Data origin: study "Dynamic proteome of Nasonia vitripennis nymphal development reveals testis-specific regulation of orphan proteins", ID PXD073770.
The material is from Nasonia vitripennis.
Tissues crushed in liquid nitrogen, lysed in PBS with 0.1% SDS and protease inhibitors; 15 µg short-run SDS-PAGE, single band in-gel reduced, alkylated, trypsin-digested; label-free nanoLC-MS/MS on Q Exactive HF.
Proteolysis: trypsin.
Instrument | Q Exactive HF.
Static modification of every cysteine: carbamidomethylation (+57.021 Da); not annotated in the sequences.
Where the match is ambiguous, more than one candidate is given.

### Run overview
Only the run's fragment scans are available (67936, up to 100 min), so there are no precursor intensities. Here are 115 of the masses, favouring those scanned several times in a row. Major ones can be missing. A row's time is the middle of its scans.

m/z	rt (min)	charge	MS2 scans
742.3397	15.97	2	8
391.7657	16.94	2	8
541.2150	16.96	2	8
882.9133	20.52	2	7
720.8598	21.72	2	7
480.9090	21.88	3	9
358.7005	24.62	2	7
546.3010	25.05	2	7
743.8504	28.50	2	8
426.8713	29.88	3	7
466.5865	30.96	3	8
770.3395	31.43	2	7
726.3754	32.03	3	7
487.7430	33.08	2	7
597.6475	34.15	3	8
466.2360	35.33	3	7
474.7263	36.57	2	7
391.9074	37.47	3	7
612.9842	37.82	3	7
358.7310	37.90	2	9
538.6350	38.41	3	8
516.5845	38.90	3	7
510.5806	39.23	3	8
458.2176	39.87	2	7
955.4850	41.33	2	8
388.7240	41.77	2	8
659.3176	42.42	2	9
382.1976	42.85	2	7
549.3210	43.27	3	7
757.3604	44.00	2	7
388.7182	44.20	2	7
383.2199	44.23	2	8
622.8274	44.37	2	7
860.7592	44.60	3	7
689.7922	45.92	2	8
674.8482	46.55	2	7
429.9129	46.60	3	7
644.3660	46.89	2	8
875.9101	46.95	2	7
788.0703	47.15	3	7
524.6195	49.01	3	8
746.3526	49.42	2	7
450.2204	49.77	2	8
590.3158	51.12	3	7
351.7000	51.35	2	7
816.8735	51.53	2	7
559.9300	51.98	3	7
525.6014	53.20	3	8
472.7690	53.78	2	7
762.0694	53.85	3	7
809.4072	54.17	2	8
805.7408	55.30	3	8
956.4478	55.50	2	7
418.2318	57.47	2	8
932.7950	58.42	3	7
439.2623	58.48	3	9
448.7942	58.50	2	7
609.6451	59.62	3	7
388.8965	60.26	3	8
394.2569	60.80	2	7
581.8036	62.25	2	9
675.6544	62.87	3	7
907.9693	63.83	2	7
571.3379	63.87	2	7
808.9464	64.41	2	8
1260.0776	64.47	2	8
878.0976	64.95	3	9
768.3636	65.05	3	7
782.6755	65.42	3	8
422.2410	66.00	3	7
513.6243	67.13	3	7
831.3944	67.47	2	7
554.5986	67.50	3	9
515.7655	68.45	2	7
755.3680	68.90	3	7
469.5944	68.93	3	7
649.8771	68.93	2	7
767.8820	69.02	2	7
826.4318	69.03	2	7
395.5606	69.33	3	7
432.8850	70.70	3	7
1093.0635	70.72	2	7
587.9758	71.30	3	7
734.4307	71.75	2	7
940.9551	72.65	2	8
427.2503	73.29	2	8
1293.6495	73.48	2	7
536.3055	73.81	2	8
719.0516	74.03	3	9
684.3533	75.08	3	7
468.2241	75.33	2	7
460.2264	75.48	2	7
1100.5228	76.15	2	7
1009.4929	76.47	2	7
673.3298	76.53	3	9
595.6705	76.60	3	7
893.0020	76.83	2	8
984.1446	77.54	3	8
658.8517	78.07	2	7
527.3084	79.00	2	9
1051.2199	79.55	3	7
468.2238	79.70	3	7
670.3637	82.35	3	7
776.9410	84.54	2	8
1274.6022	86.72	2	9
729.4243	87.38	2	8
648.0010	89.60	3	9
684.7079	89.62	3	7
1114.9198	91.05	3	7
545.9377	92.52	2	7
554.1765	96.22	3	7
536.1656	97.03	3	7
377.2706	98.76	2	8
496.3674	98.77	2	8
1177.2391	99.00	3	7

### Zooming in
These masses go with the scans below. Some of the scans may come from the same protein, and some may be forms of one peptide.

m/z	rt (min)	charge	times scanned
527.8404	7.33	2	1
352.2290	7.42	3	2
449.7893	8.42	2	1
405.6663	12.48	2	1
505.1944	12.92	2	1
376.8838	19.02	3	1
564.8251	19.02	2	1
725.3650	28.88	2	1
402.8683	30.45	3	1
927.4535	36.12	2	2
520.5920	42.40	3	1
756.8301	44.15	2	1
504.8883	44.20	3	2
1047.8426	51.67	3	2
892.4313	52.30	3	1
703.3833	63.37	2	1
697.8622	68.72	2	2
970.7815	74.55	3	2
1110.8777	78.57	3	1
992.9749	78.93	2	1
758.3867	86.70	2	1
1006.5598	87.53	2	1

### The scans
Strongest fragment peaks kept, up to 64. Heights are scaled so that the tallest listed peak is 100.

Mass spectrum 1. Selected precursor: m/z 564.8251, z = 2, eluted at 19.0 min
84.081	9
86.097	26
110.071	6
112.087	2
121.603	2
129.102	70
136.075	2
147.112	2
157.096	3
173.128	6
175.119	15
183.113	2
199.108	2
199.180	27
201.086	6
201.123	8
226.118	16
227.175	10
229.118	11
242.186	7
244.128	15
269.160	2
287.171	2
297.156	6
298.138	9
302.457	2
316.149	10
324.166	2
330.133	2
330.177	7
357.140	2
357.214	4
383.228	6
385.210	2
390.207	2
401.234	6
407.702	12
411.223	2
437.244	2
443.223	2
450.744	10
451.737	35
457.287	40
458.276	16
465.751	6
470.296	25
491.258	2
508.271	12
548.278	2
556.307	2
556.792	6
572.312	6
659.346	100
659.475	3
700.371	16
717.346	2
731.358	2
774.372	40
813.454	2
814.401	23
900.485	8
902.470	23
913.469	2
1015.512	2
Peptide: LLKDPATAGSR (99%)
Marked peaks:
K-17 immonium: 84.081
L/I immonium: 86.097
R-17 immonium: 112.087
y1: 175.119
a2: 199.180
b2: 227.175
internal LK: 242.186
internal KD: 244.128
y7(2+): 330.177
internal LKD: 357.214
y4: 390.207
y9-17(2+): 443.223
y9(2+): 451.737
b4: 470.296
y5: 491.258
prec-17(2+): 556.307
y7: 659.346
y8: 774.372
y9: 902.470

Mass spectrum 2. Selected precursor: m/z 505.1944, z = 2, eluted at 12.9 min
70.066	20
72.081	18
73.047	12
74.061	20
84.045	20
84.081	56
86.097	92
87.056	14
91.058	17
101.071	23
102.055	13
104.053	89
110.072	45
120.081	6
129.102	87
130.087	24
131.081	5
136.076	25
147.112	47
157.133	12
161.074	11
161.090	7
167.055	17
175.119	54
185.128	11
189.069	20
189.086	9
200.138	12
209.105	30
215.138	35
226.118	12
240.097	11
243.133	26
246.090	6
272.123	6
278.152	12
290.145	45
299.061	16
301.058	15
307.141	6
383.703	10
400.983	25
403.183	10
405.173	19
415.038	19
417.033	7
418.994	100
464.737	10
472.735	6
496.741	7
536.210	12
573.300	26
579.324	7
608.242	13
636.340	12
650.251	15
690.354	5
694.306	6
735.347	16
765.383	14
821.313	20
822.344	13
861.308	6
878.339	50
Peptide: MGGNNMDDR (99%)
Marked peaks:
N immonium: 87.056
M immonium: 104.053
a2: 161.074
y1: 175.119
b2: 189.069
b3: 246.090
y2: 290.145
y3: 405.173
y4: 536.210
y5: 650.251
y7: 821.313
y8-17: 861.308
y8: 878.339

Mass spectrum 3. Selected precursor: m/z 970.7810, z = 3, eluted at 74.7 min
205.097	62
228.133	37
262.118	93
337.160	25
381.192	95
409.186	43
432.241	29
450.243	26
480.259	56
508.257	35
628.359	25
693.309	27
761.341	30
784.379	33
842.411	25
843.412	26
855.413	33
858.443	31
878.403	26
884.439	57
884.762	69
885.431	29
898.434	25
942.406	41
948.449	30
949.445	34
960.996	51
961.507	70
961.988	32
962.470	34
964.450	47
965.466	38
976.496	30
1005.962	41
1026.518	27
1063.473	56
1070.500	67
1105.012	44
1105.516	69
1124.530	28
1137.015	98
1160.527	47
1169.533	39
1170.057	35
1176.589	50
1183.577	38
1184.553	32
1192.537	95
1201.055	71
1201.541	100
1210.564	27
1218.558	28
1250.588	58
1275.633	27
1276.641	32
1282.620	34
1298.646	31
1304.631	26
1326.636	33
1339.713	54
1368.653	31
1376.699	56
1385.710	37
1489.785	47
Peptide: GFGFVQFDDEQAAQNAIKNENGSM(ox)FK as its M+2 isotope (99%)
Marked peaks:
b2: 205.097
b3: 262.118
a4: 381.192
b4: 409.186
a5: 480.259
b5: 508.257
y14(2+): 784.379
y8-64: 878.403
y8: 942.406
y17(2+): 948.449
prec-17(3+): 964.450
y18(2+): 1005.962
y19(2+): 1063.473
y9: 1070.500
y20-64(2+): 1105.012
b20(2+): 1105.516
y20(2+): 1137.015
y10: 1183.577
y21-17(2+): 1192.537
y21(2+): 1201.055
y22(2+): 1250.588
y12: 1368.653

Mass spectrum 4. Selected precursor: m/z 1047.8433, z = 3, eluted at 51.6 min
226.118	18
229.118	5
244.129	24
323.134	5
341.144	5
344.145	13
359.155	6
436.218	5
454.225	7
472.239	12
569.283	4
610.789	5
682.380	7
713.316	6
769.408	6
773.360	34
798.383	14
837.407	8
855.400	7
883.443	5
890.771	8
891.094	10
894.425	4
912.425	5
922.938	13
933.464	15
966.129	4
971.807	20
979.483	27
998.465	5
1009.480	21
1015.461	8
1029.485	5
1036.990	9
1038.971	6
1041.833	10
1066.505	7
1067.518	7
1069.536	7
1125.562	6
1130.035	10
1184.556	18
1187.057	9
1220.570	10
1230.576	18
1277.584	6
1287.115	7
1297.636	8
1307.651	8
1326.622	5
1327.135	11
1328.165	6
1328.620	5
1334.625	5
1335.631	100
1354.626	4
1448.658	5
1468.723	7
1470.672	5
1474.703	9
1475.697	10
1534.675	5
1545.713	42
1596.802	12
Peptide: LDDKPLSNWDLGNKPGGGGPGGPGGPGGSGGPGGR (99%)
Marked peaks:
b2: 229.118
internal DK: 244.129
b3: 344.145
internal DDK: 359.155
b4-18: 454.225
b4: 472.239
y16(2+): 610.789
b6: 682.380
b7: 769.408
y21(2+): 773.360
y10: 798.383
y22(2+): 837.407
y11: 855.400
b8: 883.443
y23(2+): 894.425
y12: 912.425
y24(2+): 922.938
y32(3+): 933.464
y33(3+): 971.807
y25(2+): 979.483
y13: 1009.480
y26(2+): 1036.990
prec-18(3+): 1041.833
y14: 1066.505
b9: 1069.536
y27(2+): 1130.035
b10: 1184.556
y28(2+): 1187.057
y16: 1220.570
y29(2+): 1230.576
y17: 1277.584
y30(2+): 1287.115
b11: 1297.636
y31-18(2+): 1326.622
y31-17(2+): 1327.135
y18: 1334.625
y31(2+): 1335.631
y20: 1448.658
b13: 1468.723
b34-17(2+): 1475.697
y21: 1545.713
b14: 1596.802

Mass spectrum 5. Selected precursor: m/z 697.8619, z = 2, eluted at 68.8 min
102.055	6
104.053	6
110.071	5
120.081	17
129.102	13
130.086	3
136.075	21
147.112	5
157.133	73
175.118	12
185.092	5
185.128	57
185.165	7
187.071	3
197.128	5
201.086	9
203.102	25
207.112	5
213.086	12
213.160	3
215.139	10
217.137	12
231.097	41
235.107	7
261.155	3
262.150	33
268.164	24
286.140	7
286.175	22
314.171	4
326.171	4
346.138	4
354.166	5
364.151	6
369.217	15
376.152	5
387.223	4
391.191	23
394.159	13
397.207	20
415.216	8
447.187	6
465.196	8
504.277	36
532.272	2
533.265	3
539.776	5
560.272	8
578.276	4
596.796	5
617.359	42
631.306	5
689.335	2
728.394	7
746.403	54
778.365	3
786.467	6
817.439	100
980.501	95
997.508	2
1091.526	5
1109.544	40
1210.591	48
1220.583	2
Peptide: ALTEYAEIIESR (99%)
Marked peaks:
E immonium: 102.055
Y immonium: 136.075
a2: 157.133
y1: 175.118
b2: 185.128
internal LT-18: 197.128
internal AE: 201.086
internal TE-28: 203.102
internal YA-28: 207.112
internal TE-18: 213.086
internal LT: 215.139
internal TE: 231.097
internal YA: 235.107
y2: 262.150
b3-18: 268.164
b3: 286.175
internal AEI: 314.171
internal EYA-18: 346.138
internal EYA: 364.151
internal TEY-18: 376.152
a4: 387.223
y3: 391.191
internal TEY: 394.159
b4-18: 397.207
b4: 415.216
internal TEYA: 465.196
y4: 504.277
b5-18: 560.272
b5: 578.276
y10-18(2+): 596.796
y5: 617.359
b6-18: 631.306
y6-18: 728.394
y6: 746.403
b7: 778.365
y7: 817.439
y8: 980.501
y9-18: 1091.526
y9: 1109.544
y10: 1210.591

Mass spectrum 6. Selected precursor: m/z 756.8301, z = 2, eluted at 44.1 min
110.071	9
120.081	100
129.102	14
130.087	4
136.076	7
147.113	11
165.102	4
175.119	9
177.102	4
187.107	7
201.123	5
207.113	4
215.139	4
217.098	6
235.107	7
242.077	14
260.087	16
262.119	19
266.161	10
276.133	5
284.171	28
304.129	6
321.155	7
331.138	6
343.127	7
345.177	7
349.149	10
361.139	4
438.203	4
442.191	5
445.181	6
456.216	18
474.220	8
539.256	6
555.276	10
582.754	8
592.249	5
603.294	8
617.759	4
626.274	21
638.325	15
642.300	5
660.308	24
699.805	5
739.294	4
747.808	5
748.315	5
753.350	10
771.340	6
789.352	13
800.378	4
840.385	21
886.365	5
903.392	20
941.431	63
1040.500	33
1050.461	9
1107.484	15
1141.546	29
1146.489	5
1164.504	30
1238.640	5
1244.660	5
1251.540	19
Peptide: GGFSGGFNEGFGDHK (99%)
Marked peaks:
H immonium: 110.071
F immonium: 120.081
y1-18: 129.102
y1-17: 130.087
y1: 147.113
internal FS-28: 207.113
internal FS-18: 217.098
internal FS: 235.107
b3: 262.119
y2-18: 266.161
y2: 284.171
a4: 321.155
b4-18: 331.138
b4: 349.149
y4-18: 438.203
b6-18: 445.181
y4: 456.216
y11(2+): 582.754
b7-18: 592.249
y5: 603.294
y12-17(2+): 617.759
y12(2+): 626.274
y6-18: 642.300
y6: 660.308
y13(2+): 699.805
prec-17(2+): 748.315
y7-18: 771.340
y7: 789.352
y8-17: 886.365
y8: 903.392
y9: 1050.461
y10: 1107.484
y11-18: 1146.489
y11: 1164.504
y12: 1251.540
Looks chimeric with: GSDLTVTSDVNYSR, 2+, precursor 757.36. Ions: y1 175.119, b3 260.087, b5 474.220, y4 539.256, y5 638.325, y6 753.350, y7 840.385, y8 941.431, y9 1040.500, y10 1141.546

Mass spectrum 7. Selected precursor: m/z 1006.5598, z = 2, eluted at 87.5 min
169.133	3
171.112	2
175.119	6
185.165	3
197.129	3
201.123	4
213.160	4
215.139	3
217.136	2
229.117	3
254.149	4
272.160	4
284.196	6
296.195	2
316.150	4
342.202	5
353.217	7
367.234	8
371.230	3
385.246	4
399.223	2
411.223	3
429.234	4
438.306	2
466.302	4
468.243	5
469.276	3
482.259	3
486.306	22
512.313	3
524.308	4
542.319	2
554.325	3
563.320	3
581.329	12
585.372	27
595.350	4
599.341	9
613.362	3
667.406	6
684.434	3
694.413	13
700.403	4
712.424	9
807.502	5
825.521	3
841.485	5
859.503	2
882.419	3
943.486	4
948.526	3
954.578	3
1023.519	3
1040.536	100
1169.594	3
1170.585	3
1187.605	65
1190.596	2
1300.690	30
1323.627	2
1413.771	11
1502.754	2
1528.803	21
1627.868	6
Peptide: LGLTVDLLFPNEDVPLTR (99%)
Marked peaks:
internal VP-28: 169.133
b2: 171.112
y1: 175.119
internal VP: 197.129
internal TV: 201.123
internal LT: 215.139
internal DL: 229.117
internal GLT-18: 254.149
internal GLT: 272.160
b3: 284.196
internal TVD: 316.150
internal DLL: 342.202
b4-18: 367.234
internal GLTV: 371.230
b4: 385.246
internal LTVD: 429.234
b5-18: 466.302
y4-17: 469.276
y4: 486.306
b6-18: 581.329
y5: 585.372
b6: 599.341
a7: 684.434
b7-18: 694.413
y6: 700.403
b7: 712.424
b8-18: 807.502
y8: 943.486
y9-17: 1023.519
y9: 1040.536
y10-18: 1169.594
y10-17: 1170.585
y10: 1187.605
y11: 1300.690
y12: 1413.771
y13: 1528.803
y14: 1627.868

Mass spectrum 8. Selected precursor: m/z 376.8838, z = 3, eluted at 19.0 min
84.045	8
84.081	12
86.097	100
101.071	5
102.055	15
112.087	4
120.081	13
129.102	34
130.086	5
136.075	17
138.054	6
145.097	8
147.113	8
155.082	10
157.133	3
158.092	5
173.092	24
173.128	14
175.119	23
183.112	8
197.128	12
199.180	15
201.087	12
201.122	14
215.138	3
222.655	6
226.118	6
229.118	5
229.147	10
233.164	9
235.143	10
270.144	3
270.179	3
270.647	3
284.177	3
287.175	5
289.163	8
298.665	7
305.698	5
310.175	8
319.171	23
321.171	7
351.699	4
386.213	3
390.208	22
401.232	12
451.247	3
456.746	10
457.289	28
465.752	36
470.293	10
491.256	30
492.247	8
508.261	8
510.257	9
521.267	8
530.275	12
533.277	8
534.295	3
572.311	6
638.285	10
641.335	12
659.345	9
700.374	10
Same neutral mass as scan 1, at another charge and at about the same time. The peaks in common include scan 1's b4, y1, y4, y5 and y7.
Peptide: LLKDPATAGSR (99%)
Marked peaks:
K-17 immonium: 84.081
L/I immonium: 86.097
R-17 immonium: 112.087
y1-17: 158.092
y1: 175.119
a2: 199.180
internal PAT: 270.144
b5(2+): 284.177
y3: 319.171
y7-18(2+): 321.171
y4: 390.208
b4: 470.293
y5: 491.256
y7-18: 641.335
y7: 659.345

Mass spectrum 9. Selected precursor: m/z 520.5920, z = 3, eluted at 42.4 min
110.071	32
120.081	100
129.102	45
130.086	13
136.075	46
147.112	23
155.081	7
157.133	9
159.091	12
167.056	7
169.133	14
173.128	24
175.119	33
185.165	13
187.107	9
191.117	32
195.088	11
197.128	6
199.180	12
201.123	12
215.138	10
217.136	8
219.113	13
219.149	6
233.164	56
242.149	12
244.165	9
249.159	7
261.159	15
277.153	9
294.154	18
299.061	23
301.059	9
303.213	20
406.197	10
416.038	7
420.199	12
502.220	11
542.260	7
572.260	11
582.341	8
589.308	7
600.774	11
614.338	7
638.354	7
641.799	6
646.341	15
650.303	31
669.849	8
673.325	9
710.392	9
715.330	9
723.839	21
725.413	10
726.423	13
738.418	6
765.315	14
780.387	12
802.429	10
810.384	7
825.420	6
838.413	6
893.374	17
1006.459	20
Peptide: IFVGHLQTEDMNR (99%)
Marked peaks:
H immonium: 110.071
F immonium: 120.081
y1: 175.119
a2: 233.164
b2: 261.159
internal VGH: 294.154
y3: 420.199
y9(2+): 572.260
y10(2+): 600.774
y11-17(2+): 641.799
y11(2+): 650.303
y12-17(2+): 715.330
y12(2+): 723.839
y6: 765.315
y7: 893.374
y8: 1006.459

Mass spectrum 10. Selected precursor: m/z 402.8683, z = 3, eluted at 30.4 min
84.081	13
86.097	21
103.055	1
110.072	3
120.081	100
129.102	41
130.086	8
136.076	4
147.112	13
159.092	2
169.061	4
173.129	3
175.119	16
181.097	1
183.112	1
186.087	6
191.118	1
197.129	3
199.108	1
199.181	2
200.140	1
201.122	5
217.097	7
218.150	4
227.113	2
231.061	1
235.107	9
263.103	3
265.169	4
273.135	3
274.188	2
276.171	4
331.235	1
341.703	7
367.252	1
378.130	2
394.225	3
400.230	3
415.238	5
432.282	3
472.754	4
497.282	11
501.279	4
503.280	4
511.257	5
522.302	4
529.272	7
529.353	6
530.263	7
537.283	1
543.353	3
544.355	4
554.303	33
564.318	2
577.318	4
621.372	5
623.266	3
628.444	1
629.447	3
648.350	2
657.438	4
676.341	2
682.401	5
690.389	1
Peptide: FDDFKGPGPAR (99%)
Marked peaks:
K-17 immonium: 84.081
F immonium: 120.081
y1: 175.119
internal DD: 231.061
a2: 235.107
b2: 263.103
internal FK: 276.171
y7(2+): 341.703
b3: 378.130
y4: 400.230
y8(2+): 415.238
y9(2+): 472.754
y5: 497.282
y10(2+): 530.263
y6-17: 537.283
y6: 554.303
y7: 682.401

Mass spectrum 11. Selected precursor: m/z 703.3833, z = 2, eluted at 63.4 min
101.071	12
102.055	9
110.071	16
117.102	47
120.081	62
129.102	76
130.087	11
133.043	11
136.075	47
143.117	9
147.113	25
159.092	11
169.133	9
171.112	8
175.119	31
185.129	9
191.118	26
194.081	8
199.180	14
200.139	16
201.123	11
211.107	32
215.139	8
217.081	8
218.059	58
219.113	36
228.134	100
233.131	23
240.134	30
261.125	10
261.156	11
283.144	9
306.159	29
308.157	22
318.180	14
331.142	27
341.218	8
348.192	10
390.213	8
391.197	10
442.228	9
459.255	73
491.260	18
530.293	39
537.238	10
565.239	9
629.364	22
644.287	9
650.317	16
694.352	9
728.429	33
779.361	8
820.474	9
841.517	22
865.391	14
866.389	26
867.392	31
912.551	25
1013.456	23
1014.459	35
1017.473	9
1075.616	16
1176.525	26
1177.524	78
Peptide: GCLYAIVVAPTNK (90%)
Marked peaks:
y1-18: 129.102
y1-17: 130.087
C(cam) immonium: 133.043
Y immonium: 136.075
y1: 147.113
b2: 218.059
y2: 261.156
b3: 331.142
internal LYA: 348.192
y4-17: 442.228
y4: 459.255
y5: 530.293
b5: 565.239
y6: 629.364
y7: 728.429
y8: 841.517
y9: 912.551
y10: 1075.616

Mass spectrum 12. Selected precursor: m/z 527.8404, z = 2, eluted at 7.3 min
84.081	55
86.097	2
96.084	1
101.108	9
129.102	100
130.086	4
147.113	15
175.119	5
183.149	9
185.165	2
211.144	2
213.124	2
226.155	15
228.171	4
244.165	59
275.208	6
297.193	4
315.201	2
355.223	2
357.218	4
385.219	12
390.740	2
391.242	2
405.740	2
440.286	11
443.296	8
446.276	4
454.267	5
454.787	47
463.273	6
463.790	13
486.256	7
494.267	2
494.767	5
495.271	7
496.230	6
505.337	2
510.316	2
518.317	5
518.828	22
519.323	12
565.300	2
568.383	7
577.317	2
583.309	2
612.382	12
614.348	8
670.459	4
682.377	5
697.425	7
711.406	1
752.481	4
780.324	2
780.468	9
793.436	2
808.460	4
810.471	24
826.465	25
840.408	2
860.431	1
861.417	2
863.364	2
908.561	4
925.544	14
Peptide: RIDVKPAKK (99%)
Marked peaks:
K-17 immonium: 84.081
L/I immonium: 86.097
K immonium: 101.108
y1-18: 129.102
y1-17: 130.086
y1: 147.113
y2: 275.208
internal KPA: 297.193
b6(2+): 355.223
b3: 385.219
b7(2+): 390.740
y4: 443.296
b8-17(2+): 446.276
b8(2+): 454.787
prec-18(2+): 518.828
prec-17(2+): 519.323
b5: 612.382
y6: 670.459
a7: 752.481
b7: 780.468
b8: 908.561
Looks chimeric with: KVEEKPVPK, 2+, precursor 527.32. Ions: b2 228.171, y2 244.165, y4 440.286, b4 486.256, y5 568.383, b5 614.348, y6 697.425, b6 711.406, b7 810.471, y7 826.465

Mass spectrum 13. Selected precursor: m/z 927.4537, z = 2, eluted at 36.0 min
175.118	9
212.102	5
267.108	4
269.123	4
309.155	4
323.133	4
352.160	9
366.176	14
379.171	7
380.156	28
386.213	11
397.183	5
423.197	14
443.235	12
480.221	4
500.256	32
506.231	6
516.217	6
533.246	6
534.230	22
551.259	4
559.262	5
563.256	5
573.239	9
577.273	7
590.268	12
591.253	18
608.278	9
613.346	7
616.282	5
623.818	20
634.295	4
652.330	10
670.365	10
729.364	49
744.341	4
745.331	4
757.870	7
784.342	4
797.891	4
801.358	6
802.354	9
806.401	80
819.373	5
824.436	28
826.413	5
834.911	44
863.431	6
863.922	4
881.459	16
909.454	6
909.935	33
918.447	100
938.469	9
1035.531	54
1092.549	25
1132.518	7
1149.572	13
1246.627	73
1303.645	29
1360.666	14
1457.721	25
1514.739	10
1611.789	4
Peptide: QGGPGPGGPGGPGGPGGLGGPNR (99%)
Marked peaks:
y1: 175.118
internal PN: 212.102
internal GPN: 269.123
internal GPGP: 309.155
b4-17: 323.133
internal PGPGG: 366.176
b5-18: 379.171
b5-17: 380.156
y3: 386.213
b5: 397.183
internal PGGPGG: 423.197
y4: 443.235
y5: 500.256
b7-18: 533.246
b7-17: 534.230
b7: 551.259
b8-18: 590.268
b8-17: 591.253
b8: 608.278
y6: 613.346
y15(2+): 623.818
y16(2+): 652.330
y7: 670.365
y18(2+): 729.364
b10-18: 744.341
b10-17: 745.331
y19(2+): 757.870
y20-17(2+): 797.891
b11-18: 801.358
b11-17: 802.354
y20(2+): 806.401
b11: 819.373
y9: 824.436
y21(2+): 834.911
y22(2+): 863.431
y10: 881.459
prec-18(2+): 918.447
y11: 938.469
y12: 1035.531
y13: 1092.549
y14: 1149.572
y15: 1246.627
y16: 1303.645
y17: 1360.666
y18: 1457.721
y19: 1514.739
y20: 1611.789

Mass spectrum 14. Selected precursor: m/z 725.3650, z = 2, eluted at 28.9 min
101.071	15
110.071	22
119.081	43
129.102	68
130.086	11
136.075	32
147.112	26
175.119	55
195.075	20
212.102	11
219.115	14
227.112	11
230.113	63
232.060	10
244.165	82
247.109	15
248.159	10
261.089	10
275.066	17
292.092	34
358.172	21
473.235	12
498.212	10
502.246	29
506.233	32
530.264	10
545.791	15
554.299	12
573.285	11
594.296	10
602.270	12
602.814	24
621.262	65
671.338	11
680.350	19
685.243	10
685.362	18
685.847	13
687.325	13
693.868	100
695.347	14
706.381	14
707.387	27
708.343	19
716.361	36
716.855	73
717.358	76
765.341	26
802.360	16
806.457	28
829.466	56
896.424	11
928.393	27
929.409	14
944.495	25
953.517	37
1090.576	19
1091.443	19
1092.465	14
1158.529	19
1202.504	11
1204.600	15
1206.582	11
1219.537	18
Relative to scan 10, the neutral mass is about 243.13 Da heavier. The peaks in common include that scan's y1, y6 and y10(2+). Moved by the same mass: that scan's b2 to 506.233 (b4 here), b3 to 621.262 (b5 here).
Peptide: SRFDDFKGPGPAR (99%)
Marked peaks:
y1: 175.119
internal GPG: 212.102
b2-17: 227.112
b4: 506.233
y10(2+): 530.264
y6: 554.299
b5: 621.262
prec-18(2+): 716.361
prec-17(2+): 716.855
prec-17(2+) 13C: 717.358
y8: 829.466
b7: 896.424
y9: 944.495
y11: 1206.582

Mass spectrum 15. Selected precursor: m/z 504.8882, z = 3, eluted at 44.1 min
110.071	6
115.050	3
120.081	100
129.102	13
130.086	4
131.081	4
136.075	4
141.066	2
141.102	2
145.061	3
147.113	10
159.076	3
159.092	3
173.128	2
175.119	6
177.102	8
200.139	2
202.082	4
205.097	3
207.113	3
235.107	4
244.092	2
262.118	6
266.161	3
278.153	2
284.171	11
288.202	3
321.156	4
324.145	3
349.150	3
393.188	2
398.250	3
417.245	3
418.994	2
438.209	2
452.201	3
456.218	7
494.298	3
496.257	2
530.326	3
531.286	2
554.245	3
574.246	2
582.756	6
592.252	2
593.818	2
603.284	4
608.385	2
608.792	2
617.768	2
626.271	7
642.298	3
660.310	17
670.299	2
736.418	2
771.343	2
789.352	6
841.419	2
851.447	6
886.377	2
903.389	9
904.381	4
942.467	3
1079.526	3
Same neutral mass as scan 6, at another charge and at about the same time. Recurring here: that scan's y2, y4, y5, y6, y7, y8, y11(2+) and y12(2+).
Peptide: GGFSGGFNEGFGDHK (99%)
Marked peaks:
H immonium: 110.071
b2: 115.050
F immonium: 120.081
y1-18: 129.102
y1-17: 130.086
internal SG: 145.061
y1: 147.113
internal GF-28: 177.102
internal SGG: 202.082
internal GF: 205.097
internal FS-28: 207.113
internal FS: 235.107
internal NE: 244.092
b3: 262.118
y2-18: 266.161
y2: 284.171
a4: 321.156
b4: 349.150
y4-18: 438.209
y8(2+): 452.201
y4: 456.218
y10(2+): 554.245
y11-17(2+): 574.246
y11(2+): 582.756
b7-18: 592.252
y5: 603.284
y12(2+): 626.271
y6-18: 642.298
y6: 660.310
y7-18: 771.343
y7: 789.352
y8: 903.389
Looks chimeric with: QRIPITSNAIIER, 3+, precursor 504.29. Ions: y1 175.119, b3 398.250, y3 417.245, y4 530.326, b5 608.385

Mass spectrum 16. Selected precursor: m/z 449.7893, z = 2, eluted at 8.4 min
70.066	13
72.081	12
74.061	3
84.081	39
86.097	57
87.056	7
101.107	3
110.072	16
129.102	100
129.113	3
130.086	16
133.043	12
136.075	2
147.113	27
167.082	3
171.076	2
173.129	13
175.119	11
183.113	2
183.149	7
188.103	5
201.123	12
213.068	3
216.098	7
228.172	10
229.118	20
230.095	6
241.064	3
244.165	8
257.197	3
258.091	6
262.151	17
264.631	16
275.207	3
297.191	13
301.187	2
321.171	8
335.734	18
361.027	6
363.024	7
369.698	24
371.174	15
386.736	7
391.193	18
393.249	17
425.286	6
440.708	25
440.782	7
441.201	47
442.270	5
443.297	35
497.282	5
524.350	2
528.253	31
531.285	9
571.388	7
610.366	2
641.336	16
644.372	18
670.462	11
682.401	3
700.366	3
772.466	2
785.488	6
Against scan 12, the neutral mass is about 156.10 Da lighter. The peaks in common include scan 12's y1, y2, y4 and y6. Moved by the same mass: that scan's b3 to 229.118 (b2 here).
Peptide: IDVKPAKK (95%)
Marked peaks:
P immonium: 70.066
V immonium: 72.081
K-17 immonium: 84.081
L/I immonium: 86.097
K immonium: 101.107
y1-18: 129.102
y1-17: 130.086
y1: 147.113
a2: 201.123
b2: 229.118
y2-18: 257.197
y2: 275.207
internal KPA: 297.191
y6(2+): 335.734
y7(2+): 393.249
y4-18: 425.286
prec-18(2+): 440.782
y4: 443.297
y5: 571.388
y6: 670.462
y7: 785.488

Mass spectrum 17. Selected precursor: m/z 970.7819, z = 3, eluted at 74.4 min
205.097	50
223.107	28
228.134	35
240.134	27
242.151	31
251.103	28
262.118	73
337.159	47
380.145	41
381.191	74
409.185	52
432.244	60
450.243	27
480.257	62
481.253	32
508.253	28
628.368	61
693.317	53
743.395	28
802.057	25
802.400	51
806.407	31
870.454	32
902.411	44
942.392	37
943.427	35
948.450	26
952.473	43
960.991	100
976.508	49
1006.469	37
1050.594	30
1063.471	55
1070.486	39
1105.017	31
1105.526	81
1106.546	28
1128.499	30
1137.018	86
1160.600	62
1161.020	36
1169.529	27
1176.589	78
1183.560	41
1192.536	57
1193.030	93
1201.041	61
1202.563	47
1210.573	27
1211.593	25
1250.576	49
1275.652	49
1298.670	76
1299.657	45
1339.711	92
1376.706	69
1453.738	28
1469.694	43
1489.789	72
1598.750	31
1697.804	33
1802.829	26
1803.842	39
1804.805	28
Peptide: GFGFVQFDDEQAAQNAIKNENGSM(ox)FK as its M+2 isotope (90%)
Marked peaks:
b2: 205.097
b3: 262.118
a4: 381.191
b4: 409.185
a5: 480.257
b5: 508.253
y8: 942.392
y17(2+): 948.450
y19(2+): 1063.471
y9: 1070.486
b20(2+): 1105.526
y20-17(2+): 1128.499
y20(2+): 1137.018
y10: 1183.560
y21-17(2+): 1192.536
y21-17(2+) 13C: 1193.030
y21(2+): 1201.041
y22(2+): 1250.576

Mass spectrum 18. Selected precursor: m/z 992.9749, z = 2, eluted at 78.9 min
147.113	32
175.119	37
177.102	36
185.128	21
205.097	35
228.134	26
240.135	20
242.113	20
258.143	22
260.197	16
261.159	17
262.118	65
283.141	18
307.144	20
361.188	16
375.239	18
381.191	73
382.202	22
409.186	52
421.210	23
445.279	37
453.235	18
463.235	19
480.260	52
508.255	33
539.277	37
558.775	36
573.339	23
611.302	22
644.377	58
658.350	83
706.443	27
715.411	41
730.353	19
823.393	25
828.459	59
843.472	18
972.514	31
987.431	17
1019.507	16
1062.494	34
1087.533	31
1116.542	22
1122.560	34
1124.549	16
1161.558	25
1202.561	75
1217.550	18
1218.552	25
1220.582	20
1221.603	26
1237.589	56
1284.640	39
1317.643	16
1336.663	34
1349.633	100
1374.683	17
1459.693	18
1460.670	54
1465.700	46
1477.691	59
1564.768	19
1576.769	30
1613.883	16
Peptide: GFGFVQFDDEQAAQNAIK (99%)
Marked peaks:
y1: 147.113
a2: 177.102
internal AI: 185.128
b2: 205.097
internal VQ: 228.134
y2: 260.197
b3: 262.118
a4: 381.191
b4: 409.186
y4: 445.279
a5: 480.260
b5: 508.255
y5: 573.339
y6: 644.377
y7: 715.411
y13-18(2+): 730.353
y8: 843.472
y9: 972.514
y10: 1087.533
y11: 1202.561
y12: 1349.633
y13-18: 1459.693
y13-17: 1460.670
y13: 1477.691
y14: 1576.769

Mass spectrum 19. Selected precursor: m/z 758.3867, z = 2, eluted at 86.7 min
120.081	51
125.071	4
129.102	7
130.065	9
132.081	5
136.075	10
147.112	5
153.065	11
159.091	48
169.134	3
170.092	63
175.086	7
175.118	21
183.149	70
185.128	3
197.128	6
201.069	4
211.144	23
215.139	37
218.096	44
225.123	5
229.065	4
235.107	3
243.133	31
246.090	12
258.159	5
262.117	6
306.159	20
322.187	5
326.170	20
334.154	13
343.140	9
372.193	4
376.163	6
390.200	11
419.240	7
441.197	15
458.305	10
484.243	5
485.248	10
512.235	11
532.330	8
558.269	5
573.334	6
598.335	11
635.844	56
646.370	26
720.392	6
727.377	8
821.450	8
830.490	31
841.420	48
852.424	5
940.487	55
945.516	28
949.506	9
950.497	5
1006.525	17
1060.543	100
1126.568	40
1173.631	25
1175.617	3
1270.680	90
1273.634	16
Peptide: NMPIDDAINLIMR (99%)
Marked peaks:
y1: 175.118
a2: 218.096
b2-17: 229.065
b2: 246.090
y2: 306.159
internal PID: 326.170
b3: 343.140
y3: 419.240
internal PIDD: 441.197
internal PIDDA: 512.235
y4: 532.330
y11(2+): 635.844
y5: 646.370
y7: 830.490
y8: 945.516
y9: 1060.543
y10: 1173.631
y11: 1270.680

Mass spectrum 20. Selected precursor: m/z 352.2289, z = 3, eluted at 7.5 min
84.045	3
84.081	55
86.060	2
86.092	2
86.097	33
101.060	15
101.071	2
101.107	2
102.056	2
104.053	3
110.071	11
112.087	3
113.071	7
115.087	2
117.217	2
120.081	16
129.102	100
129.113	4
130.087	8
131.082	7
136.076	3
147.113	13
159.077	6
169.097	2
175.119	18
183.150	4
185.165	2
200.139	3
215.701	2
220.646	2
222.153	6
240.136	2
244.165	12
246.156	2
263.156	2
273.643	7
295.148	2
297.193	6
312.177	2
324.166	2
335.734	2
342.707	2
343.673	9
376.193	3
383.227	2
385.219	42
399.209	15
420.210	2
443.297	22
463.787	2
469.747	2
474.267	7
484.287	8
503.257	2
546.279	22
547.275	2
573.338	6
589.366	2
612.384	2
Same neutral mass as scan 12, in a different charge state and at about the same time. Shared peaks include that scan's b3, b5, y1 and y4.
Peptide: RIDVKPAKK (90%)
Marked peaks:
K-17 immonium: 84.081
L/I immonium: 86.097
K immonium: 101.107
R-17 immonium: 112.087
y1-18: 129.102
a1: 129.113
y1-17: 130.087
y1: 147.113
y4(2+): 222.153
internal KPA: 297.193
y6(2+): 335.734
b3: 385.219
y4: 443.297
b4: 484.287
b5: 612.384

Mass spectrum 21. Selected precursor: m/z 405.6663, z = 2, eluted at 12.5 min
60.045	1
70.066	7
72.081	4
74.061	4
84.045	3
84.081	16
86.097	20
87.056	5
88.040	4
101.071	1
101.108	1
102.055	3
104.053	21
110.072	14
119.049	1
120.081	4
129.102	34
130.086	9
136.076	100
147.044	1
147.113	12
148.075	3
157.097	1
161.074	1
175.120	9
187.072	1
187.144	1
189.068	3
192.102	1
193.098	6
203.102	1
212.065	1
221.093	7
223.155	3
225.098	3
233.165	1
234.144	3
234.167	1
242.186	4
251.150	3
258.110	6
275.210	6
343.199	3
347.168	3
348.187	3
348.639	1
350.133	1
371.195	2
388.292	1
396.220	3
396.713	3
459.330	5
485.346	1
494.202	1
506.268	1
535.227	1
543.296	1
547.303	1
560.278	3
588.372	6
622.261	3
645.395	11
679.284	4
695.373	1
Peptide: MGSGMGDR (90%)
Marked peaks:
S immonium: 60.045
D immonium: 88.040
M immonium: 104.053
a2: 161.074
y1: 175.120
b2: 189.068
y3: 347.168
y5: 535.227
y6: 622.261
y7: 679.284
Looks chimeric with: YGEALKK, 2+, precursor 404.73. Ions: y1 147.113, b2 221.093, y2 275.210, b3 350.133, y3 388.292, y4 459.330, y5 588.372, y6 645.395

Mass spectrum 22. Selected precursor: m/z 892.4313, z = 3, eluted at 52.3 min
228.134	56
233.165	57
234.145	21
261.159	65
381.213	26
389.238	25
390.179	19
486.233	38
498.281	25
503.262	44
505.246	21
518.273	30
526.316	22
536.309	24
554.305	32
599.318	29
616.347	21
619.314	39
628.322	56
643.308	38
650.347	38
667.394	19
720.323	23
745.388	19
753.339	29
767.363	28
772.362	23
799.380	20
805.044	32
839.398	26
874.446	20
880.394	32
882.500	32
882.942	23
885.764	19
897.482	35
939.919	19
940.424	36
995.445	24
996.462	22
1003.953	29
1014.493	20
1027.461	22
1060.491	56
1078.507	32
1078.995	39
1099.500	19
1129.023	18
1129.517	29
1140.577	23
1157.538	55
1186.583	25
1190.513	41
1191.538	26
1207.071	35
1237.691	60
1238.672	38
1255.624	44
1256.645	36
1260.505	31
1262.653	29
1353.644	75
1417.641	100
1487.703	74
Peptide: IFVGHLQTEDMNRNELEEHFSK as its M+2 isotope (90%)
Marked peaks:
a2: 233.165
y2: 234.145
b2: 261.159
y3: 381.213
y4: 518.273
a5: 526.316
b5: 554.305
b6: 667.394
y12(2+): 767.363
y20(3+): 805.044
y14-18(2+): 880.394
prec-18(3+): 885.764
y15(2+): 939.919
y15(2+) 13C: 940.424
y16-17(2+): 995.445
y16(2+): 1003.953
y17(2+): 1060.491
b18(2+): 1078.507
y18(2+): 1129.023
y18(2+) 13C: 1129.517
b10: 1140.577
y19(2+): 1157.538
y20(2+): 1207.071

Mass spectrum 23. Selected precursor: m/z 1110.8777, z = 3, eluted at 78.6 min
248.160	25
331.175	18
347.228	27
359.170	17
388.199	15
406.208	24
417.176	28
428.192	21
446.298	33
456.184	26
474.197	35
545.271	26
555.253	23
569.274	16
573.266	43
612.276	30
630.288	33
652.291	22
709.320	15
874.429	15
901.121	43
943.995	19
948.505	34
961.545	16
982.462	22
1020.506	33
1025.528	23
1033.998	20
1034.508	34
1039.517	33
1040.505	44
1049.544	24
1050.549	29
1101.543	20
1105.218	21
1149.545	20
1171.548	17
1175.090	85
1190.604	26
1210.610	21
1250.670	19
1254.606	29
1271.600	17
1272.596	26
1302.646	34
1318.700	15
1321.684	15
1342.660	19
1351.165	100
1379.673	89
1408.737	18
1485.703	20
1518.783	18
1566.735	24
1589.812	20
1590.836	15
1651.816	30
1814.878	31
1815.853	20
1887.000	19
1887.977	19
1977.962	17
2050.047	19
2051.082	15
Peptide: DVGPGFGPPSAPSDYPSIAAEKNDCEIIVVTK (90%)
Marked peaks:
y2: 248.160
y3: 347.228
internal GPGF: 359.170
y4: 446.298
a6: 545.271
b6-18: 555.253
b6: 573.266
b7-18: 612.276
b7: 630.288
y17(2+): 943.995
y8: 961.545
b11: 982.462
y29(3+): 1020.506
y18(2+): 1025.528
y30(3+): 1039.517
y21(2+): 1175.090
y10: 1190.604
y22(2+): 1210.610
y24(2+): 1302.646
y11: 1318.700
y25-17(2+): 1342.660
y25(2+): 1351.165
y26(2+): 1379.673
y13: 1518.783
y14: 1589.812
y17: 1887.000
y18: 2050.047

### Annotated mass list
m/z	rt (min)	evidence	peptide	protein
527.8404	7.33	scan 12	RIDVKPAKK	RRM domain-containing protein (A0A7M7LM41)
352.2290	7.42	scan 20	RIDVKPAKK	RRM domain-containing protein (A0A7M7LM41)
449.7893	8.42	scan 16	IDVKPAKK	RRM domain-containing protein (A0A7M7LM41)
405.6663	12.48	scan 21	MGSGMGDR	RRM domain-containing protein (A0A7M7LM41)
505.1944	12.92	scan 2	MGGNNMDDR	RRM domain-containing protein (A0A7M7LM41)
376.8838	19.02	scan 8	LLKDPATAGSR	RRM domain-containing protein (A0A7M7LM41)
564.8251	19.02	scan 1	LLKDPATAGSR	RRM domain-containing protein (A0A7M7LM41)
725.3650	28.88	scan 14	SRFDDFKGPGPAR	RRM domain-containing protein (A0A7M7LM41)
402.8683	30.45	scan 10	FDDFKGPGPAR	RRM domain-containing protein (A0A7M7LM41)
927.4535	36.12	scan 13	QGGPGPGGPGGPGGPGGLGGPNR	RRM domain-containing protein (A0A7M7LM41)
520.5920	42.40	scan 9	IFVGHLQTEDMNR	RRM domain-containing protein (A0A7M7LM41)
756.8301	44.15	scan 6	GGFSGGFNEGFGDHK	RRM domain-containing protein (A0A7M7LM41)
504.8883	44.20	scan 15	GGFSGGFNEGFGDHK	RRM domain-containing protein (A0A7M7LM41)
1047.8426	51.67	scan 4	LDDKPLSNWDLGNKPGGGGPGGPGGPGGSGGPGGR	RRM domain-containing protein (A0A7M7LM41)
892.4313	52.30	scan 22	IFVGHLQTEDMNRNELEEHFSK as its M+2 isotope	RRM domain-containing protein (A0A7M7LM41)
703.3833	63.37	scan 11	GCLYAIVVAPTNK	RRM domain-containing protein (A0A7M7LM41)
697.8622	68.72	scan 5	ALTEYAEIIESR	RRM domain-containing protein (A0A7M7LM41)
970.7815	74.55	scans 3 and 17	GFGFVQFDDEQAAQNAIKNENGSM(ox)FK as its M+2 isotope	RRM domain-containing protein (A0A7M7LM41)
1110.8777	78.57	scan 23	DVGPGFGPPSAPSDYPSIAAEKNDCEIIVVTK	RRM domain-containing protein (A0A7M7LM41)
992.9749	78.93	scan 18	GFGFVQFDDEQAAQNAIK	RRM domain-containing protein (A0A7M7LM41)
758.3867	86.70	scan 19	NMPIDDAINLIMR	RRM domain-containing protein (A0A7M7LM41)
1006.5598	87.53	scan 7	LGLTVDLLFPNEDVPLTR	RRM domain-containing protein (A0A7M7LM41)

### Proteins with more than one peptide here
- Scans 1, 2, 3, 4, 5, 6, 7, 8, 9, 10, 11, 12, 13, 14, 15, 16, 17, 18, 19, 20, 21, 22 and 23: 19 peptides of RRM domain-containing protein (A0A7M7LM41). These scans cover residues 7-39, 51-76, 79-87, 182-204, 242-250, 317-324, 414-520, 524-541, 550-562 and 581-593 of its 781 residues.